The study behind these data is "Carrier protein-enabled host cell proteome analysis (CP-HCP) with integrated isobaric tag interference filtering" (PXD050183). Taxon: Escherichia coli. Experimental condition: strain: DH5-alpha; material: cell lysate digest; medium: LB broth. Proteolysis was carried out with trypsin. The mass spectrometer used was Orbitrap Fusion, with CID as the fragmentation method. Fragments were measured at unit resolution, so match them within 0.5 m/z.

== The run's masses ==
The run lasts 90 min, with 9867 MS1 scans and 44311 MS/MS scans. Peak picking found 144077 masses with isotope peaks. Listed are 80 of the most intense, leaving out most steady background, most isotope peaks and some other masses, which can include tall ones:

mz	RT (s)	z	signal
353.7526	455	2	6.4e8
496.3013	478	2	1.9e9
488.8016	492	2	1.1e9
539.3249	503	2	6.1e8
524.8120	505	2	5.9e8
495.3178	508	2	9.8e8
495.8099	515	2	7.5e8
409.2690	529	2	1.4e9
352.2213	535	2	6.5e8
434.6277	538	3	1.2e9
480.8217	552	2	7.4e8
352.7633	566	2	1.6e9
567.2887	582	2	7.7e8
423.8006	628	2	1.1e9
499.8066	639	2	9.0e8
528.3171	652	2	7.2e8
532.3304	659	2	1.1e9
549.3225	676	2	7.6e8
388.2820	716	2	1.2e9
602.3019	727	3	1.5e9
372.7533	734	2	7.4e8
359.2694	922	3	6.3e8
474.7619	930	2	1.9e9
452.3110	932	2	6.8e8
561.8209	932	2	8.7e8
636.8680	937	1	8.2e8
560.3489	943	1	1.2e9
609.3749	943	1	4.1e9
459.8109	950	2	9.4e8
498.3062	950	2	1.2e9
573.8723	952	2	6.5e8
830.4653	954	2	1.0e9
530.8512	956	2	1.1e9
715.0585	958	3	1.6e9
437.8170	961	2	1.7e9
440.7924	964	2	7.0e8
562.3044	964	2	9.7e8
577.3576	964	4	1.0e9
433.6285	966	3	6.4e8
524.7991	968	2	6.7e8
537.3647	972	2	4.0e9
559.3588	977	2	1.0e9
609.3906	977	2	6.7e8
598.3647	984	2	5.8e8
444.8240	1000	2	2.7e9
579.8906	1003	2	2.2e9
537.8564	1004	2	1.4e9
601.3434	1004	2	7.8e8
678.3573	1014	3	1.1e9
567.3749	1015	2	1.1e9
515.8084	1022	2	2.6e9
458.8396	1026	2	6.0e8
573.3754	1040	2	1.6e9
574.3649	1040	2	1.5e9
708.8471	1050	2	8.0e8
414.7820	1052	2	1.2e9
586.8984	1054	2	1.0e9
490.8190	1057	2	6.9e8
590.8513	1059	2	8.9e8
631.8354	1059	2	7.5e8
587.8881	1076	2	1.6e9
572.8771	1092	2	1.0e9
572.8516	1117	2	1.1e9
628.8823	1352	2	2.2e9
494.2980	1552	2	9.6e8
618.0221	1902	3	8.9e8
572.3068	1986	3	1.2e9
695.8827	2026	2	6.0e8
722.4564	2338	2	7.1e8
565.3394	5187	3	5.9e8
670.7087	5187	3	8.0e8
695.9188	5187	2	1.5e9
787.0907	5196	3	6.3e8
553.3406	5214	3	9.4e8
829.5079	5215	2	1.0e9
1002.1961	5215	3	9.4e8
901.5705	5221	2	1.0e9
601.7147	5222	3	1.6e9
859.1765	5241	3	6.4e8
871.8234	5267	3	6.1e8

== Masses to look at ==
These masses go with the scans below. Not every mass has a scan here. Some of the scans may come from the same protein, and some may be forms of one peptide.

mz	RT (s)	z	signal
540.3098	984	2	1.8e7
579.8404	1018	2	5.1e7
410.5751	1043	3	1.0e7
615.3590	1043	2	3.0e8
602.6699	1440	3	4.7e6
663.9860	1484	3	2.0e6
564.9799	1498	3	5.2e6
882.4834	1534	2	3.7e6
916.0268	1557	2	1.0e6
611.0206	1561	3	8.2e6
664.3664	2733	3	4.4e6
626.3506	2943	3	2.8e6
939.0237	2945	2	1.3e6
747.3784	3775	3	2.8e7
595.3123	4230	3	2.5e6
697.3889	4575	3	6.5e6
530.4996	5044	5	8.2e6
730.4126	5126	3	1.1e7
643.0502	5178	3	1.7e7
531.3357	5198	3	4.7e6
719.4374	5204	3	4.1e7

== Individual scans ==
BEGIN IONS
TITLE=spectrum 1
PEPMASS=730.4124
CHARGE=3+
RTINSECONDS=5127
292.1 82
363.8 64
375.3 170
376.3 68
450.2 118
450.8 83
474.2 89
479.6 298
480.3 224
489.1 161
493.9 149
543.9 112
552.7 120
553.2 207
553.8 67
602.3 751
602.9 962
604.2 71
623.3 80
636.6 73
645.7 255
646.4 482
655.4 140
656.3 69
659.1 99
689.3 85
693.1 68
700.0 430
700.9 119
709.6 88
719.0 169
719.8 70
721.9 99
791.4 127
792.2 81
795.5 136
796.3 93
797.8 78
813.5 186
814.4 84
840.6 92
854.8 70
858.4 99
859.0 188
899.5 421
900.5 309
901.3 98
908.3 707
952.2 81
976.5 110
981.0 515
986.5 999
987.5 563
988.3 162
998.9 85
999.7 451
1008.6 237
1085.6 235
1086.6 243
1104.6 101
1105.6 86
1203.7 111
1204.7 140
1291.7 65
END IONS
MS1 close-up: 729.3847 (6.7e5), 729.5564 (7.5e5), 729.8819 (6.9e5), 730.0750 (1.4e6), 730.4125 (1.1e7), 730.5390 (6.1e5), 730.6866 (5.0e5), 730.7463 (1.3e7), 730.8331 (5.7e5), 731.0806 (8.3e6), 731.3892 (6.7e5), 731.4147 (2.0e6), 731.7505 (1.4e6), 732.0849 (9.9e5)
Annotated peaks: 375.3 [y(3) +SIR] | 474.2 [y(4) +V] | 899.5 [y(8)] | 450.2 [y(8)++] | 986.5 [y(9) +S] | 493.9 [y(9)++] | 1085.6 [y(10) +V] | 689.3 [y(12)++ +YQ] | 655.4 [b(4)] | 363.8 [b(5)++ +A] | 813.5 [b(6) +S] | 976.5 [b(7) +Y] | 1104.6 [b(8) +Q] | 1203.7 [b(9) +V] | 602.3 [b(9)++] | 858.4 [b(14)++] | 908.3 [b(15)++ +V] | 795.5 [b(6)-H2O] | 1086.6 [b(8)-H2O] | 656.3 [b(4) 13C] | 814.4 [b(6) 13C] | 900.5 [y(8) 13C] | 987.5 [y(9) 13C] | 1105.6 [b(8) 13C]
Candidates, best first:
- (tmt)-VVNIASYQVSPNDVVSIR	90%
Source protein: Small ribosomal subunit protein uS4 (rpsD, P0A7W0)

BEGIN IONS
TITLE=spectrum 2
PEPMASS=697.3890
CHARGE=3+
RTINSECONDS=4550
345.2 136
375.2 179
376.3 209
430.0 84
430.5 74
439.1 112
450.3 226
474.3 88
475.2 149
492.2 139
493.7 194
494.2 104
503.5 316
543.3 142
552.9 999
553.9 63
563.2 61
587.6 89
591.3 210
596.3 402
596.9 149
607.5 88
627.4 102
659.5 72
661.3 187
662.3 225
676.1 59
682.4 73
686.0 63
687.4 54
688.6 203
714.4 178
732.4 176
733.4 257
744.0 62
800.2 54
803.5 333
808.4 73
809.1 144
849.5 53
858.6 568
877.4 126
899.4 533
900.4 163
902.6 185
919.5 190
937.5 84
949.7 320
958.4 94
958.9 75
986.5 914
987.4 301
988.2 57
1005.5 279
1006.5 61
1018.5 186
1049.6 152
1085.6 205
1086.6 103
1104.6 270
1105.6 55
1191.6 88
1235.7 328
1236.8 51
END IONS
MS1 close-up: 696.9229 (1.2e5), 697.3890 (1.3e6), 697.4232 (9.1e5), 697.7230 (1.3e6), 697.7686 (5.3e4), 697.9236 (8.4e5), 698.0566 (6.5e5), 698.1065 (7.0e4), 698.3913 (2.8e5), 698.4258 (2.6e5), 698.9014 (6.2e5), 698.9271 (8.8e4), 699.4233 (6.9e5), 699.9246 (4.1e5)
Compared with scan 1, the neutral mass is about 99.07 Da lighter. Shared peaks include scan 1's y(3), y(4), y(8), y(8)++, y(9), y(9)++ and y(10). Moved by the same mass, divided by the ion's charge: that scan's b(6) to 714.4 (b(5) here), b(7) to 877.4 (b(6) here), b(8) to 1005.5 (b(7) here), b(9) to 1104.6 (b(8) here), b(9)++ to 552.9 (b(8)++ here).
Annotated peaks: 375.2 [y(3) +SIR] | 474.3 [y(4) +V] | 899.4 [y(8)] | 450.3 [y(8)++] | 986.5 [y(9) +S] | 493.7 [y(9)++] | 1085.6 [y(10) +V] | 543.3 [y(10)++] | 607.5 [y(11)++ +Q] | 732.4 [y(13)++ +SY] | 627.4 [b(4)] | 714.4 [b(5) +S] | 877.4 [b(6) +Y] | 1005.5 [b(7) +Q] | 503.5 [b(7)++] | 1104.6 [b(8) +V] | 552.9 [b(8)++] | 1191.6 [b(9) +S] | 596.3 [b(9)++] | 809.1 [b(13)++] | 858.6 [b(14)++ +V] | 958.4 [b(16)++ +SI] | 949.7 [b(16)-H2O++] | 900.4 [y(8) 13C] | 987.4 [y(9) 13C] | 1006.5 [b(7) 13C] | 1086.6 [y(10) 13C] | 1105.6 [b(8) 13C]
Candidates, best first:
- (tmt)-VNIASYQVSPNDVVSIR	99%
Source protein: Small ribosomal subunit protein uS4 (rpsD, P0A7W0)

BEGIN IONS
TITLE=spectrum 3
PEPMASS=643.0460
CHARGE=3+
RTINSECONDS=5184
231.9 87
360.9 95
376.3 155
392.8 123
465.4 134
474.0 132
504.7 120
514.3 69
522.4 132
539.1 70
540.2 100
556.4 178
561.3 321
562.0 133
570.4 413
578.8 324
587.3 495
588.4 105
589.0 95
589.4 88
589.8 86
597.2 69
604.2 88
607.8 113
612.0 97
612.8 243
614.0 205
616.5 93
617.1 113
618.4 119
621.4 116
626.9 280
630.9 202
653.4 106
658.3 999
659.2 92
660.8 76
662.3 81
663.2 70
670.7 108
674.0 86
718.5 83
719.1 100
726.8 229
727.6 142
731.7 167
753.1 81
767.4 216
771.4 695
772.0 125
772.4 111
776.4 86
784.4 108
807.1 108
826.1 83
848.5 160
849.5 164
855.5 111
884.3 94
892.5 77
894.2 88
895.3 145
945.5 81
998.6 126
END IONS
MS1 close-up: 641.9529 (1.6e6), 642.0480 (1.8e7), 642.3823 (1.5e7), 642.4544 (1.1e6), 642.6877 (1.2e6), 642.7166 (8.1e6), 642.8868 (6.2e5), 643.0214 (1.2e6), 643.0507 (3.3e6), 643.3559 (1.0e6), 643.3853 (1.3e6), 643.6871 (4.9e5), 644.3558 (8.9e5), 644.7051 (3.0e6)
Annotated peaks: 587.3 [y(5)] | 658.3 [y(6) +A] | 771.4 [y(7) +L] | 998.6 [y(9) +NL] | 465.4 [b(7)++] | 522.4 [b(8)++ +N] | 578.8 [b(9)++ +L] | 848.5 [b(14)++] | 718.5 [b(12)-H2O++] | 588.4 [y(5) 13C] | 659.2 [y(6) 13C]
Candidates, best first:
- LK(tmt)GNTGENLLALLEGR	99%
Source protein: Small ribosomal subunit protein uS4 (rpsD, P0A7W0)

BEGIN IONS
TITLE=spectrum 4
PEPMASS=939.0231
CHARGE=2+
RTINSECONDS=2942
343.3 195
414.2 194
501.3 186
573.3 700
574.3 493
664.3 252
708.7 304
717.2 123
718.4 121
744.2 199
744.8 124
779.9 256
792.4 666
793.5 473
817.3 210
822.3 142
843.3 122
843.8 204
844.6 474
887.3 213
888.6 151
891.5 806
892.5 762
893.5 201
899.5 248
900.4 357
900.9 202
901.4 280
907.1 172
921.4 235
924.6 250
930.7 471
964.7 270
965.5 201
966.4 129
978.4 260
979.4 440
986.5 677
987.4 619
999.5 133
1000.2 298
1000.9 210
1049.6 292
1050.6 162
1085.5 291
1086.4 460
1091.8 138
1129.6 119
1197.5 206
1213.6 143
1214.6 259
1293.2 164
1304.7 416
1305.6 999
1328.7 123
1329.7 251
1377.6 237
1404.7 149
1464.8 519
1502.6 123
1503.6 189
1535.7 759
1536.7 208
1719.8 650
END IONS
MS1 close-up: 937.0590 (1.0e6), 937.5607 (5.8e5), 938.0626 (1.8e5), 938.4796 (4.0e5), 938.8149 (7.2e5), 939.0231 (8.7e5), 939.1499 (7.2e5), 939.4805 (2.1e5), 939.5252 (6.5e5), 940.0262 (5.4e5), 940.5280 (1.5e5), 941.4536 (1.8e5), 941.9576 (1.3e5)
Compared with scan 2, this peptide measures about 213.11 Da lighter. The peaks in common include that scan's y(8), y(9) and y(10). Moved by the same mass: scan 2's b(4) to 414.2 (b(2) here), b(5) to 501.3 (b(3) here), b(6) to 664.3 (b(4) here), b(7) to 792.4 (b(5) here), b(8) to 891.5 (b(6) here).
Annotated peaks: 573.3 [y(5)] | 899.5 [y(8) +PND] | 986.5 [y(9) +S] | 1085.5 [y(10) +V] | 1213.6 [y(11) +Q] | 343.3 [b(1) +(tmt)-I] | 414.2 [b(2) +A] | 501.3 [b(3) +S] | 664.3 [b(4) +Y] | 792.4 [b(5) +Q] | 891.5 [b(6) +V] | 978.4 [b(7) +S] | 1304.7 [b(10) +PND]
Candidates, best first:
- (tmt)-IASYQVSPNDVVSIR	99%
Source protein: Small ribosomal subunit protein uS4 (rpsD, P0A7W0)

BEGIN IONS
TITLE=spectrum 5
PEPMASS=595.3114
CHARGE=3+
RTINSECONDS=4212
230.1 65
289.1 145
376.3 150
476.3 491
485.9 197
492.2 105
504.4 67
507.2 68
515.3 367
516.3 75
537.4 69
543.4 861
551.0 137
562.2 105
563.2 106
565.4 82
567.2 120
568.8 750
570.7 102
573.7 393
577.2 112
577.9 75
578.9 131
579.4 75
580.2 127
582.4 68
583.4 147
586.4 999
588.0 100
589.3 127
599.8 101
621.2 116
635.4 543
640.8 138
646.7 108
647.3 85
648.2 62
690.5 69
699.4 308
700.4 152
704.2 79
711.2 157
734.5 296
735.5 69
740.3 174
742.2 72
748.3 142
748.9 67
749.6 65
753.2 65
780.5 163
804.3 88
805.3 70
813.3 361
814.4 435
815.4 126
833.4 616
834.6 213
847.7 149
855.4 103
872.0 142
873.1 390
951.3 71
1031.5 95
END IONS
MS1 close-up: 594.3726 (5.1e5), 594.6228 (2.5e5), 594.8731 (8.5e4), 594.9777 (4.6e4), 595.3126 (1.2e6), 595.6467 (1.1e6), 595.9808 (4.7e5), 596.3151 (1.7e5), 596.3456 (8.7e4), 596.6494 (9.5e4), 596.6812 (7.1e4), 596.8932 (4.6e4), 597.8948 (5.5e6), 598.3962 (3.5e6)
Annotated peaks: 289.1 [y(2) +NR] | 515.3 [y(4) +PE] | 586.4 [y(5) +A] | 699.4 [y(6) +L] | 814.4 [y(7) +D] | 951.3 [y(8) +H] | 476.3 [y(8)++] | 582.4 [y(10)++ +IV] | 646.7 [y(11)++ +E] | 492.2 [b(2) +(tmt)-FD] | 621.2 [b(3) +E] | 734.5 [b(4) +I] | 833.4 [b(5) +V] | 485.9 [b(6)++ +H] | 543.4 [b(7)++ +D] | 599.8 [b(8)++ +L] | 635.4 [b(9)++ +A] | 748.3 [b(11)++ +PE] | 589.3 [precursor-H2O+++] | 516.3 [y(4) 13C] | 700.4 [y(6) 13C] | 735.5 [b(4) 13C] | 834.6 [b(5) 13C]
Candidates, best first:
- (tmt)-FDEIVHDLAPENR	99%
Source protein: Malate synthase G (glcB, P37330)

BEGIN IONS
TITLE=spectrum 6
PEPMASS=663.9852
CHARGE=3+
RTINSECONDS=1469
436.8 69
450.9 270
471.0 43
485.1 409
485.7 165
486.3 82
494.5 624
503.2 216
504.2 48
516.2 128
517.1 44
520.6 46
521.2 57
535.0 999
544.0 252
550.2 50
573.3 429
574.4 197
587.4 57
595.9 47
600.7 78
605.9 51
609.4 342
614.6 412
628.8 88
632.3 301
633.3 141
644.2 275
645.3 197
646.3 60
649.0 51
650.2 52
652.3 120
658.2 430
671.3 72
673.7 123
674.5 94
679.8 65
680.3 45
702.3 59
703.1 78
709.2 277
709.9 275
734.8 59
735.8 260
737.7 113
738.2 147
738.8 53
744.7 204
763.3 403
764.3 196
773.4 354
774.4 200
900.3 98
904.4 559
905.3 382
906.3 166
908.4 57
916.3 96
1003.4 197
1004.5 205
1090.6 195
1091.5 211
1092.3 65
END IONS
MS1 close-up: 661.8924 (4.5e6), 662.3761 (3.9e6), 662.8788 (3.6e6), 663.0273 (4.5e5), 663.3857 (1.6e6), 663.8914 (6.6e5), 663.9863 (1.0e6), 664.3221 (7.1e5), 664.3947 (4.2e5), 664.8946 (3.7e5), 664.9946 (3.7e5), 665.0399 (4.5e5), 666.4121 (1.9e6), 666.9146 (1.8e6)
Annotated peaks: 516.2 [y(4)] | 573.3 [y(5) +G] | 644.2 [y(6) +A] | 773.4 [y(7) +E] | 904.4 [y(8) +M] | 1003.4 [y(9) +V] | 1090.6 [y(10) +S] | 614.6 [y(11)++ +H] | 679.8 [y(12)++ +M] | 503.2 [b(3) +(tmt)-TGD] | 632.3 [b(4) +E] | 763.3 [b(5) +M] | 900.3 [b(6) +H] | 450.9 [b(6)++] | 494.5 [b(7)++ +S] | 544.0 [b(8)++ +V] | 609.4 [b(9)++ +M] | 673.7 [b(10)++ +E] | 709.2 [b(11)++ +A] | 738.2 [b(12)++ +G] | 908.4 [b(15)++ +PML] | 535.0 [y(14)+++ or b(8)-H2O++] | 658.2 [precursor-H2O+++] | 504.2 [b(3) 13C] | 517.1 [y(4) 13C] | 574.4 [y(5) 13C] | 633.3 [b(4) 13C] | 764.3 [b(5) 13C] | 774.4 [y(7) 13C] | 905.3 [y(8) 13C]
Candidates, best first:
- (tmt)-TGDEMHSVMEAGPMLR	99%
Source protein: Malate synthase G (glcB, P37330)

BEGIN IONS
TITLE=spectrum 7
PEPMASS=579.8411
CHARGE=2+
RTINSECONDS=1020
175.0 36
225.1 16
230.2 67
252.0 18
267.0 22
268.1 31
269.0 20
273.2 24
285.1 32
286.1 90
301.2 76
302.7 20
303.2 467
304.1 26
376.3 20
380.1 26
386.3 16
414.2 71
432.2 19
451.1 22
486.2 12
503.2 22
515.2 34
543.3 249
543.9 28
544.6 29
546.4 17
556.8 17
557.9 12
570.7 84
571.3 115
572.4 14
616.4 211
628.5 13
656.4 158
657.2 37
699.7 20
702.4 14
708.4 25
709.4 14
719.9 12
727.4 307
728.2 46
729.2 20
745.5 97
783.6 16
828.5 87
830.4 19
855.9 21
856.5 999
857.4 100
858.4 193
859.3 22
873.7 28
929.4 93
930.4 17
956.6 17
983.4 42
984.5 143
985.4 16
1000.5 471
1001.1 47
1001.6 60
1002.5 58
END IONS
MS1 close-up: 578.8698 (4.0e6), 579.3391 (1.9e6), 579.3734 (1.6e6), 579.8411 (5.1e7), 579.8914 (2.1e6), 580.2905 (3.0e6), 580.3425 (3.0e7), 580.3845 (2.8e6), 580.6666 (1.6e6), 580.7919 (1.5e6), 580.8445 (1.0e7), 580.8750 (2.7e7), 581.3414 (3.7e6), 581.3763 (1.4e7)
Annotated peaks: 175.0 [y(1) +R] | 303.2 [y(2) +Q] | 503.2 [y(4) +AE] | 616.4 [y(5) +L] | 745.5 [y(6) +E] | 858.4 [y(7) +L] | 301.2 [b(1) +(tmt)-A] | 543.3 [b(3) +LE] | 656.4 [b(4) +L] | 727.4 [b(5) +A] | 856.5 [b(6) +E] | 984.5 [b(7) +Q] | 285.1 [y(2)-H2O] | 286.1 [y(2)-NH3] | 273.2 [a(1)] | 828.5 [a(6)] | 570.7 [precursor-H2O++] | 657.2 [b(4) 13C] | 857.4 [b(6) 13C] | 859.3 [y(7) 13C] | 985.4 [b(7) 13C]
Candidates, best first:
- (tmt)-ALELAEQR	99%
Source protein: Small ribosomal subunit protein uS4 (rpsD, P0A7W0)

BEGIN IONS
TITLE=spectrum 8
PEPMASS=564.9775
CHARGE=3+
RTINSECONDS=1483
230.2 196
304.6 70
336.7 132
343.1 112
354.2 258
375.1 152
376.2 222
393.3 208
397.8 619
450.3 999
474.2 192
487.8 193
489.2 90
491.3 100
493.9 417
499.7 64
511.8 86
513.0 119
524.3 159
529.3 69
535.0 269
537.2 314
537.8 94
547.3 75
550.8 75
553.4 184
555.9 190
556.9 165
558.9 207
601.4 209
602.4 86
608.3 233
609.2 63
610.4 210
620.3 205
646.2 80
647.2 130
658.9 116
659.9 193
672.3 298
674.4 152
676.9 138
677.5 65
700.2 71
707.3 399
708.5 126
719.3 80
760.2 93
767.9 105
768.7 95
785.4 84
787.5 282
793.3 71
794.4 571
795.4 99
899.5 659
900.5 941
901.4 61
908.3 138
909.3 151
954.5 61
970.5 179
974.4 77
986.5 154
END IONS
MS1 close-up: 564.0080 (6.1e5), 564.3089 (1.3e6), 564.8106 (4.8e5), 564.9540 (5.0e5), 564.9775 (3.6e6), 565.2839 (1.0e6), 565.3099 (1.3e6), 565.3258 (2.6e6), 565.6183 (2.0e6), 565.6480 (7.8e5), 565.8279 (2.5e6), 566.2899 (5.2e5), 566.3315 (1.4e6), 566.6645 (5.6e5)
Compared with scan 4, the neutral mass is about 184.12 Da lighter. Shared peaks include scan 4's y(8) and y(9). Shifted by that mass: that scan's b(5) to 608.3 (b(3) here), b(6) to 707.3 (b(4) here), b(7) to 794.4 (b(5) here).
Annotated peaks: 375.1 [y(3) +SIR] | 474.2 [y(4) +V] | 899.5 [y(8)] | 450.3 [y(8)++] | 986.5 [y(9) +S] | 493.9 [y(9)++] | 608.3 [b(3) +(tmt)-SYQ] | 304.6 [b(3)++] | 707.3 [b(4) +V] | 794.4 [b(5) +S] | 397.8 [b(5)++] | 610.4 [b(9)++] | 659.9 [b(10)++ +V] | 785.4 [y(7)-NH3] | 601.4 [b(9)-H2O++] | 609.2 [b(3) 13C] | 708.5 [b(4) 13C] | 795.4 [b(5) 13C]
Candidates, best first:
- (tmt)-SYQVSPNDVVSIR	85%
Source protein: Small ribosomal subunit protein uS4 (rpsD, P0A7W0)

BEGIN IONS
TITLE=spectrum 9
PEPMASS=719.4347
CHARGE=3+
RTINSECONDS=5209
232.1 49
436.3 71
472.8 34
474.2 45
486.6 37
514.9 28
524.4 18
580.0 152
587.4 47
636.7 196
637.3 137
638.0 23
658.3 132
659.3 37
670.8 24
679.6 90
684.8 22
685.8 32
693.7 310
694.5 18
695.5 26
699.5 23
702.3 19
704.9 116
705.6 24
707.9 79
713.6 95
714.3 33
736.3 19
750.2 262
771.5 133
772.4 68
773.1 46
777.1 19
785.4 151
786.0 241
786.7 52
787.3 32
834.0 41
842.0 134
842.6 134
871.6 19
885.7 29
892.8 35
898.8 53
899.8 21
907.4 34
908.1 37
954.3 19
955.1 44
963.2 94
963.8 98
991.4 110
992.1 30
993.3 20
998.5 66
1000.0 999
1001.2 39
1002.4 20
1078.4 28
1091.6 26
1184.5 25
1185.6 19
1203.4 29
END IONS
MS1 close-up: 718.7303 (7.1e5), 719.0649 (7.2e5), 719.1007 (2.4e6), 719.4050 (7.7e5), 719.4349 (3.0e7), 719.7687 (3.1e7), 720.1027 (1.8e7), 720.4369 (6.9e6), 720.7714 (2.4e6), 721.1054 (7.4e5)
Compared with scan 3, the neutral mass is about 229.17 Da heavier. Shared peaks include scan 3's y(5), y(6), y(7) and y(9). Shifted by that mass, divided by the ion's charge: scan 3's b(7)++ to 580.0, b(8)++ to 636.7, b(9)++ to 693.7, b(14)++ to 963.2.
Annotated peaks: 232.1 [y(2) +GR] | 474.2 [y(4) +LE] | 587.4 [y(5) +L] | 658.3 [y(6) +A] | 771.5 [y(7) +L] | 998.5 [y(9) +NL] | 1184.5 [y(11) +GE] | 907.4 [y(15)++] | 871.6 [b(4)] | 436.3 [b(4)++] | 580.0 [b(7)++ +TGE] | 636.7 [b(8)++ +N] | 693.7 [b(9)++ +L] | 750.2 [b(10)++ +L] | 785.4 [b(11)++ +A] | 842.0 [b(12)++ +L] | 963.2 [b(14)++ +LE] | 991.4 [b(15)++ +G] | 713.6 [precursor-H2O+++] | 659.3 [y(6) 13C] | 772.4 [y(7) 13C] | 1185.6 [y(11) 13C]
Candidates, best first:
- (tmt)-LK(tmt)GNTGENLLALLEGR	99%
Source protein: Small ribosomal subunit protein uS4 (rpsD, P0A7W0)

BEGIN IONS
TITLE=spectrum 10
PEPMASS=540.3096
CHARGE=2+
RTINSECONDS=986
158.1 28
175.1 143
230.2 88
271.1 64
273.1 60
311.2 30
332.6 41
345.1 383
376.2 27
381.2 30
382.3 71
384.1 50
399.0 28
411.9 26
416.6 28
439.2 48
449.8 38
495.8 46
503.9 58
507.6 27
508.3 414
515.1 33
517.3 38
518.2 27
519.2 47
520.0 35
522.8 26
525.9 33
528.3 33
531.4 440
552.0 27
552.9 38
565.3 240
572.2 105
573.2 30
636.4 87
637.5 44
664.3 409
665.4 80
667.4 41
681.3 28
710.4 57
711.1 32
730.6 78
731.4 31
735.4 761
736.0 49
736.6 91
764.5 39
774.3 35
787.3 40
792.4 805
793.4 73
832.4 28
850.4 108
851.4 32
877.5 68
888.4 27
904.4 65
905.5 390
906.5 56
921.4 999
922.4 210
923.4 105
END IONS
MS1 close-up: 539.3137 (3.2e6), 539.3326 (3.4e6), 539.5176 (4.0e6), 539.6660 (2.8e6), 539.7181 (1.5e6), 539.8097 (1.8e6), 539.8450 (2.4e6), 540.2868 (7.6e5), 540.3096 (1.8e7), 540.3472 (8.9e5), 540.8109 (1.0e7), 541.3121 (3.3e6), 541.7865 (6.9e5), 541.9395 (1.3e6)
Annotated peaks: 175.1 [y(1) +R] | 572.2 [y(5)] | 735.4 [y(6) +Y] | 345.1 [b(1) +(tmt)-D] | 508.3 [b(2) +Y] | 565.3 [b(3) +G] | 664.3 [b(4) +V] | 792.4 [b(5) +Q] | 905.5 [b(6) +L] | 158.1 [y(1)-NH3] | 271.1 [y(2)-NH3] | 774.3 [b(5)-H2O] | 888.4 [b(6)-NH3] | 636.4 [a(4)] | 531.4 [precursor-H2O++] | 573.2 [y(5) 13C] | 665.4 [b(4) 13C] | 793.4 [b(5) 13C] | 906.5 [b(6) 13C]
Candidates, best first:
- (tmt)-DYGVQLR	99%
Source protein: Small ribosomal subunit protein uS4 (rpsD, P0A7W0)

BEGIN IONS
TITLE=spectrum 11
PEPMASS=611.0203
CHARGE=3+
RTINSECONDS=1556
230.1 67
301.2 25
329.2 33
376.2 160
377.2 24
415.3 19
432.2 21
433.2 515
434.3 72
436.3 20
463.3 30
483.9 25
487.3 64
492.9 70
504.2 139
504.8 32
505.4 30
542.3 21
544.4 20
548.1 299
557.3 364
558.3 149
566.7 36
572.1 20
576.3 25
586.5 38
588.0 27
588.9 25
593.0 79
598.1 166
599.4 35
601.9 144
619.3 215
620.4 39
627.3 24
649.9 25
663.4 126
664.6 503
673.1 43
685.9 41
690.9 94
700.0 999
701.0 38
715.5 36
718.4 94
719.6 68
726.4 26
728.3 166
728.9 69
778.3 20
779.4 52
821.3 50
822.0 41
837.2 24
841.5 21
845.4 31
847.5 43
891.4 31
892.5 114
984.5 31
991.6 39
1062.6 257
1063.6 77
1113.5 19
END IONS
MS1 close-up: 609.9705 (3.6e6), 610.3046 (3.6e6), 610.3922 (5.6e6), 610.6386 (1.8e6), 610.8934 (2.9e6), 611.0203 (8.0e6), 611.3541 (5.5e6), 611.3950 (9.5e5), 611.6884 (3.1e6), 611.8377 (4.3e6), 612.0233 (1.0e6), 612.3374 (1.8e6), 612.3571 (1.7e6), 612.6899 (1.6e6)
Annotated peaks: 376.2 [y(1) +K(tmt)] | 433.2 [y(2) +G] | 504.2 [y(3) +A] | 619.3 [y(4) +D] | 718.4 [y(5) +V] | 847.5 [y(6) +E] | 673.1 [y(10)++] | 984.5 [b(6)] | 492.9 [b(6)++] | 1113.5 [b(7) +E] | 557.3 [b(7)++] | 664.6 [b(9)++ +VD] | 700.0 [b(10)++ +A] | 728.3 [b(11)++ +G] | 415.3 [y(2)-H2O] | 598.1 [b(8)-H2O++] | 690.9 [b(10)-H2O++] | 377.2 [y(1) 13C] | 434.3 [y(2) 13C] | 620.4 [y(4) 13C]
Candidates, best first:
- EK(tmt)PTWLEVDAGK(tmt)	98%
Source protein: Small ribosomal subunit protein uS4 (rpsD, P0A7W0)

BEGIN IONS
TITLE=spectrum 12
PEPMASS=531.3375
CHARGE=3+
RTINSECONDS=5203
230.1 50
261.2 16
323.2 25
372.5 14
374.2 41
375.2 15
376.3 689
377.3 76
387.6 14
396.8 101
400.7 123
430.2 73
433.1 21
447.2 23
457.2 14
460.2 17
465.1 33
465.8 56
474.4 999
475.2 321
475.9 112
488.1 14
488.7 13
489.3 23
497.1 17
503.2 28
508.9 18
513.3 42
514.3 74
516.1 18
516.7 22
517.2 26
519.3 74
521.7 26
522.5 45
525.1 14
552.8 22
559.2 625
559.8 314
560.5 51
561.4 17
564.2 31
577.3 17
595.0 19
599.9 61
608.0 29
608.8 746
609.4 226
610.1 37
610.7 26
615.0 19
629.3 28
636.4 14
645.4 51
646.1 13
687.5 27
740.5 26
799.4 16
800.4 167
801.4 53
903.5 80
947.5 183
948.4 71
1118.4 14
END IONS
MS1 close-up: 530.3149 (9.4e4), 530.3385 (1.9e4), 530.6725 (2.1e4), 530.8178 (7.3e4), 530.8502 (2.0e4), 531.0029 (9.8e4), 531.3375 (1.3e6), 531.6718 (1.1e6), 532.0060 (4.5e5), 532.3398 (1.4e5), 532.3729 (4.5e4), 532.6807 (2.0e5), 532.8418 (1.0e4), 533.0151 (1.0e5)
Annotated peaks: 376.3 [y(1) +K(tmt)] | 645.4 [y(4) +LGV] | 323.2 [y(4)++] | 396.8 [y(5)++ +F] | 687.5 [b(5)] | 800.4 [b(6) +I] | 400.7 [b(6)++] | 947.5 [b(7) +F] | 474.4 [b(7)++] | 559.2 [b(9)++ +LG] | 608.8 [b(10)++ +V] | 514.3 [y(3)-H2O] | 599.9 [b(10)-H2O++] | 377.3 [y(1) 13C] | 801.4 [b(6) 13C] | 948.4 [b(7) 13C]
Candidates, best first:
- (tmt)-AASDLIFLGVK(tmt)	99%
Source protein: Malate synthase G (glcB, P37330)

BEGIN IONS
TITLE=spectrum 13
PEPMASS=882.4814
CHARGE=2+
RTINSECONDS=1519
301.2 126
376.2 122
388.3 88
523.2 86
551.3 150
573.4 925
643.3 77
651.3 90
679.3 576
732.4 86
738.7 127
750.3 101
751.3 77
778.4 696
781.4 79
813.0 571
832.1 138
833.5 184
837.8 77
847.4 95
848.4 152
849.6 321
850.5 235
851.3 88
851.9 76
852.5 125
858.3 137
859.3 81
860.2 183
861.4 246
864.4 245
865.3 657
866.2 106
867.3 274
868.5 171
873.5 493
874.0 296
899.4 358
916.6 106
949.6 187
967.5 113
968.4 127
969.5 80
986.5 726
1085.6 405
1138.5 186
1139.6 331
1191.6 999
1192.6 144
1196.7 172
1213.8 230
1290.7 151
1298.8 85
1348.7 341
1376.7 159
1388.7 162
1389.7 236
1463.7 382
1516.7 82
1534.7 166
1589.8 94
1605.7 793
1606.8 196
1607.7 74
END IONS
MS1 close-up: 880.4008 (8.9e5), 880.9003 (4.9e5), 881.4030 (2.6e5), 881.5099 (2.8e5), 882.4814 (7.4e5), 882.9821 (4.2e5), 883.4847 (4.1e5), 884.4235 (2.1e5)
Compared with scan 8, the neutral mass is about 71.04 Da heavier. Shared peaks include scan 8's y(8) and y(9). Shifted by that mass: scan 8's b(3) to 679.3 (b(4) here), b(4) to 778.4 (b(5) here), b(5) to 865.3 (b(6) here).
Annotated peaks: 573.4 [y(5)] | 899.4 [y(8) +PND] | 986.5 [y(9) +S] | 1085.6 [y(10) +V] | 1376.7 [y(12) +YQ] | 1463.7 [y(13) +S] | 732.4 [y(13)++] | 301.2 [b(1) +(tmt)-A] | 388.3 [b(2) +S] | 551.3 [b(3) +Y] | 679.3 [b(4) +Q] | 778.4 [b(5) +V] | 865.3 [b(6) +S] | 1191.6 [b(9) +PND] | 1290.7 [b(10) +V] | 1389.7 [b(11) +V] | 1589.8 [b(13) +SI] | 968.4 [y(9)-H2O] | 847.4 [b(6)-H2O] | 848.4 [b(6)-NH3] | 523.2 [a(3)] | 651.3 [a(4)] | 750.3 [a(5)] | 873.5 [precursor-H2O++] | 866.2 [b(6) 13C] | 1192.6 [b(9) 13C]
Candidates, best first:
- (tmt)-ASYQVSPNDVVSIR	99%
Source protein: Small ribosomal subunit protein uS4 (rpsD, P0A7W0)

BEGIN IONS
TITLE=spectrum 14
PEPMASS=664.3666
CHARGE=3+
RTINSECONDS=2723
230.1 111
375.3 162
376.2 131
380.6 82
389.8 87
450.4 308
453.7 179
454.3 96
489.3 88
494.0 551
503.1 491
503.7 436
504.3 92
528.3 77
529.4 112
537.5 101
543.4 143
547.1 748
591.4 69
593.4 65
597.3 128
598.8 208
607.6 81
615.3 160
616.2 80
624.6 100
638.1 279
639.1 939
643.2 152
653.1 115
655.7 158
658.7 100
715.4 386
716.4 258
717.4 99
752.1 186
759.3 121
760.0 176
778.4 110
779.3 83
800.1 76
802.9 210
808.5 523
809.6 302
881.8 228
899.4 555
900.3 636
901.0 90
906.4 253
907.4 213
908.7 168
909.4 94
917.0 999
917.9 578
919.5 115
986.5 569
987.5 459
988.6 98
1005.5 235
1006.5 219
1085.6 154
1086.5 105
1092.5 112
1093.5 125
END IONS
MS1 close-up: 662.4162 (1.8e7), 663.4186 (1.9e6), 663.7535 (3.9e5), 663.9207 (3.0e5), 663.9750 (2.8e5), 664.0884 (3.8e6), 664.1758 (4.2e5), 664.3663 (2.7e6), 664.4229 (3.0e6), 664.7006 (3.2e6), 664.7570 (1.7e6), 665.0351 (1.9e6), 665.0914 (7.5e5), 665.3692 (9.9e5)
Against scan 2, the neutral mass is about 99.07 Da lighter. Recurring here: scan 2's y(3), y(8), y(8)++, y(9), y(9)++, y(10), y(10)++ and y(11)++. Shifted by that mass: that scan's b(4) to 528.3 (b(3) here), b(5) to 615.3 (b(4) here), b(6) to 778.4 (b(5) here), b(7) to 906.4 (b(6) here), b(8) to 1005.5 (b(7) here).
Annotated peaks: 375.3 [y(3) +SIR] | 899.4 [y(8)] | 450.4 [y(8)++] | 986.5 [y(9) +S] | 494.0 [y(9)++] | 1085.6 [y(10) +V] | 543.4 [y(10)++] | 607.6 [y(11)++ +Q] | 528.3 [b(3) +(tmt)-NIA] | 615.3 [b(4) +S] | 778.4 [b(5) +Y] | 906.4 [b(6) +Q] | 1005.5 [b(7) +V] | 547.1 [b(8)++ +S] | 597.3 [b(4)-H2O] | 800.1 [b(13)-H2O++] | 616.2 [b(4) 13C] | 1086.5 [y(10) 13C]
Candidates, best first:
- (tmt)-NIASYQVSPNDVVSIR	99%
Source protein: Small ribosomal subunit protein uS4 (rpsD, P0A7W0)

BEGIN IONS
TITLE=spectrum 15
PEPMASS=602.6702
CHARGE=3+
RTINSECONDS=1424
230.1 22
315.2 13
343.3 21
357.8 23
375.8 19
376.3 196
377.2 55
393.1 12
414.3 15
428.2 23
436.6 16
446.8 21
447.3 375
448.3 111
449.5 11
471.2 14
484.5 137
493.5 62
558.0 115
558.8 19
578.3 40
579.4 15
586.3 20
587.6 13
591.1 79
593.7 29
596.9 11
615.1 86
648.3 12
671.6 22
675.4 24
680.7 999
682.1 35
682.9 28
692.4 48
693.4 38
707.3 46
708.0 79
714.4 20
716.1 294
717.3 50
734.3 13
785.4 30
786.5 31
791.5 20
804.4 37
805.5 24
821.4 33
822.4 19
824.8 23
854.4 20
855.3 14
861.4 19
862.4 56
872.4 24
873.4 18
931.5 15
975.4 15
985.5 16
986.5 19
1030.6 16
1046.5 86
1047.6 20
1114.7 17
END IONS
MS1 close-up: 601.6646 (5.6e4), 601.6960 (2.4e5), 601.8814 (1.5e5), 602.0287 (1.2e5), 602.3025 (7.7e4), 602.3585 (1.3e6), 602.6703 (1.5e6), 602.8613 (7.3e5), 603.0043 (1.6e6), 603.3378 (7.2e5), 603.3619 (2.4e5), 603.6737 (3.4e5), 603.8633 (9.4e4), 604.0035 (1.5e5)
Annotated peaks: 376.3 [y(1) +K(tmt)] | 447.3 [y(2) +A] | 578.3 [y(3) +M] | 692.4 [y(4) +N] | 821.4 [y(5) +E] | 785.4 [b(5)] | 872.4 [b(6) +S] | 493.5 [b(7)++ +L] | 558.0 [b(8)++ +E] | 615.1 [b(9)++ +N] | 680.7 [b(10)++ +M] | 716.1 [b(11)++ +A] | 675.4 [y(4)-NH3] | 804.4 [y(5)-NH3] | 484.5 [b(7)-H2O++] | 377.2 [y(1) 13C] | 448.3 [y(2) 13C] | 579.4 [y(3) 13C] | 805.5 [y(5)-NH3 13C] | 822.4 [y(5) 13C]
Candidates, best first:
- (tmt)-EQVQASLENMAK(tmt)	99%
Source protein: Malate synthase G (glcB, P37330)

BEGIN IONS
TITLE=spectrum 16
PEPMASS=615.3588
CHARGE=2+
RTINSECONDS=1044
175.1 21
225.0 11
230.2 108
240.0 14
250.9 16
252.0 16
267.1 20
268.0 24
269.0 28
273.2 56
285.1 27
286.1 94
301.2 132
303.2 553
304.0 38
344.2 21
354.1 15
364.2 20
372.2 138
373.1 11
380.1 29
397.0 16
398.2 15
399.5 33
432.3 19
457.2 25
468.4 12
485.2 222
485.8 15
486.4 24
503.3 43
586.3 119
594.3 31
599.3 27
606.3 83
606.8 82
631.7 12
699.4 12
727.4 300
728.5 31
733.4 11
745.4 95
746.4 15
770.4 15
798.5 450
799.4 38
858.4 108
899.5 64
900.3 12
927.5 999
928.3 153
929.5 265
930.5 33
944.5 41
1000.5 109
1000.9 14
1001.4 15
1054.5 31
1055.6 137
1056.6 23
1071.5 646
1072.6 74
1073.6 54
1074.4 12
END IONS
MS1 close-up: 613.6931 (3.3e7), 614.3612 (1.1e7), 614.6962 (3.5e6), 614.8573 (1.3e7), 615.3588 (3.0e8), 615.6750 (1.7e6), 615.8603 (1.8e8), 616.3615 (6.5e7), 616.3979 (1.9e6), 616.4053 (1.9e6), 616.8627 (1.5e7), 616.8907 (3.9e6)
Relative to scan 7, this peptide measures about 71.04 Da heavier. The peaks in common include scan 7's b(1), y(1), y(2), y(4), y(6) and y(7). Moved by the same mass: that scan's b(4) to 727.4 (b(5) here), b(5) to 798.5 (b(6) here), b(6) to 927.5 (b(7) here), b(7) to 1055.6 (b(8) here).
Annotated peaks: 175.1 [y(1) +R] | 303.2 [y(2) +Q] | 503.3 [y(4) +AE] | 745.4 [y(6) +EL] | 858.4 [y(7) +L] | 929.5 [y(8) +A] | 301.2 [b(1) +(tmt)-A] | 372.2 [b(2) +A] | 727.4 [b(5) +LEL] | 798.5 [b(6) +A] | 927.5 [b(7) +E] | 1055.6 [b(8) +Q] | 285.1 [y(2)-H2O] | 286.1 [y(2)-NH3] | 599.3 [y(5)-NH3] | 273.2 [a(1)] | 344.2 [a(2)] | 457.2 [a(3)] | 586.3 [a(4)] | 899.5 [a(7)] | 485.2 [b(3) or y(4)-H2O] | 606.3 [precursor-H2O++] | 373.1 [b(2) 13C] | 728.5 [b(5) 13C] | 746.4 [y(6) 13C] | 799.4 [b(6) 13C] | 928.3 [b(7) 13C] | 930.5 [y(8) 13C] | 1056.6 [b(8) 13C]
Candidates, best first:
- (tmt)-AALELAEQR	99%
Source protein: Small ribosomal subunit protein uS4 (rpsD, P0A7W0)

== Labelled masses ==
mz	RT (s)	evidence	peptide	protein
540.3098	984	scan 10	(tmt)-DYGVQLR	rpsD
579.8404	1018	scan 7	(tmt)-ALELAEQR	rpsD
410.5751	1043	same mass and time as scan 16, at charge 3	(tmt)-AALELAEQR	rpsD
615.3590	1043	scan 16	(tmt)-AALELAEQR	rpsD
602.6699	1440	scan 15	(tmt)-EQVQASLENMAK(tmt)	glcB
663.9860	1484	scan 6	(tmt)-TGDEMHSVMEAGPMLR	glcB
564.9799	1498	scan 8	(tmt)-SYQVSPNDVVSIR	rpsD
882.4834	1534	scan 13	(tmt)-ASYQVSPNDVVSIR	rpsD
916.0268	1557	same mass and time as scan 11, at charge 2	EK(tmt)PTWLEVDAGK(tmt)	rpsD
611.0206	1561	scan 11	EK(tmt)PTWLEVDAGK(tmt)	rpsD
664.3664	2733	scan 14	(tmt)-NIASYQVSPNDVVSIR	rpsD
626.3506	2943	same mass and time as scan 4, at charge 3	(tmt)-IASYQVSPNDVVSIR	rpsD
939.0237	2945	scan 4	(tmt)-IASYQVSPNDVVSIR	rpsD
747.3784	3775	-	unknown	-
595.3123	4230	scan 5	(tmt)-FDEIVHDLAPENR	glcB
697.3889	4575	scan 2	(tmt)-VNIASYQVSPNDVVSIR	rpsD
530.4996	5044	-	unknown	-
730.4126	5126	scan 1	(tmt)-VVNIASYQVSPNDVVSIR	rpsD
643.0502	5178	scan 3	LK(tmt)GNTGENLLALLEGR	rpsD
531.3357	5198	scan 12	(tmt)-AASDLIFLGVK(tmt)	glcB
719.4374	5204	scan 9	(tmt)-LK(tmt)GNTGENLLALLEGR	rpsD

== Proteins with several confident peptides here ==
- Scans 1, 2, 3, 4, 7, 8, 9, 10, 11, 13, 14 and 16: 11 peptides of Small ribosomal subunit protein uS4 (rpsD, P0A7W0). These scans cover residues 50-56, 82-97, 129-146 and 157-177 of its 206 residues.
- Scans 5, 6, 12 and 15: 4 peptides of Malate synthase G (glcB, P37330). These scans cover residues 39-51, 457-472, 654-665 and 692-702 of its 723 residues.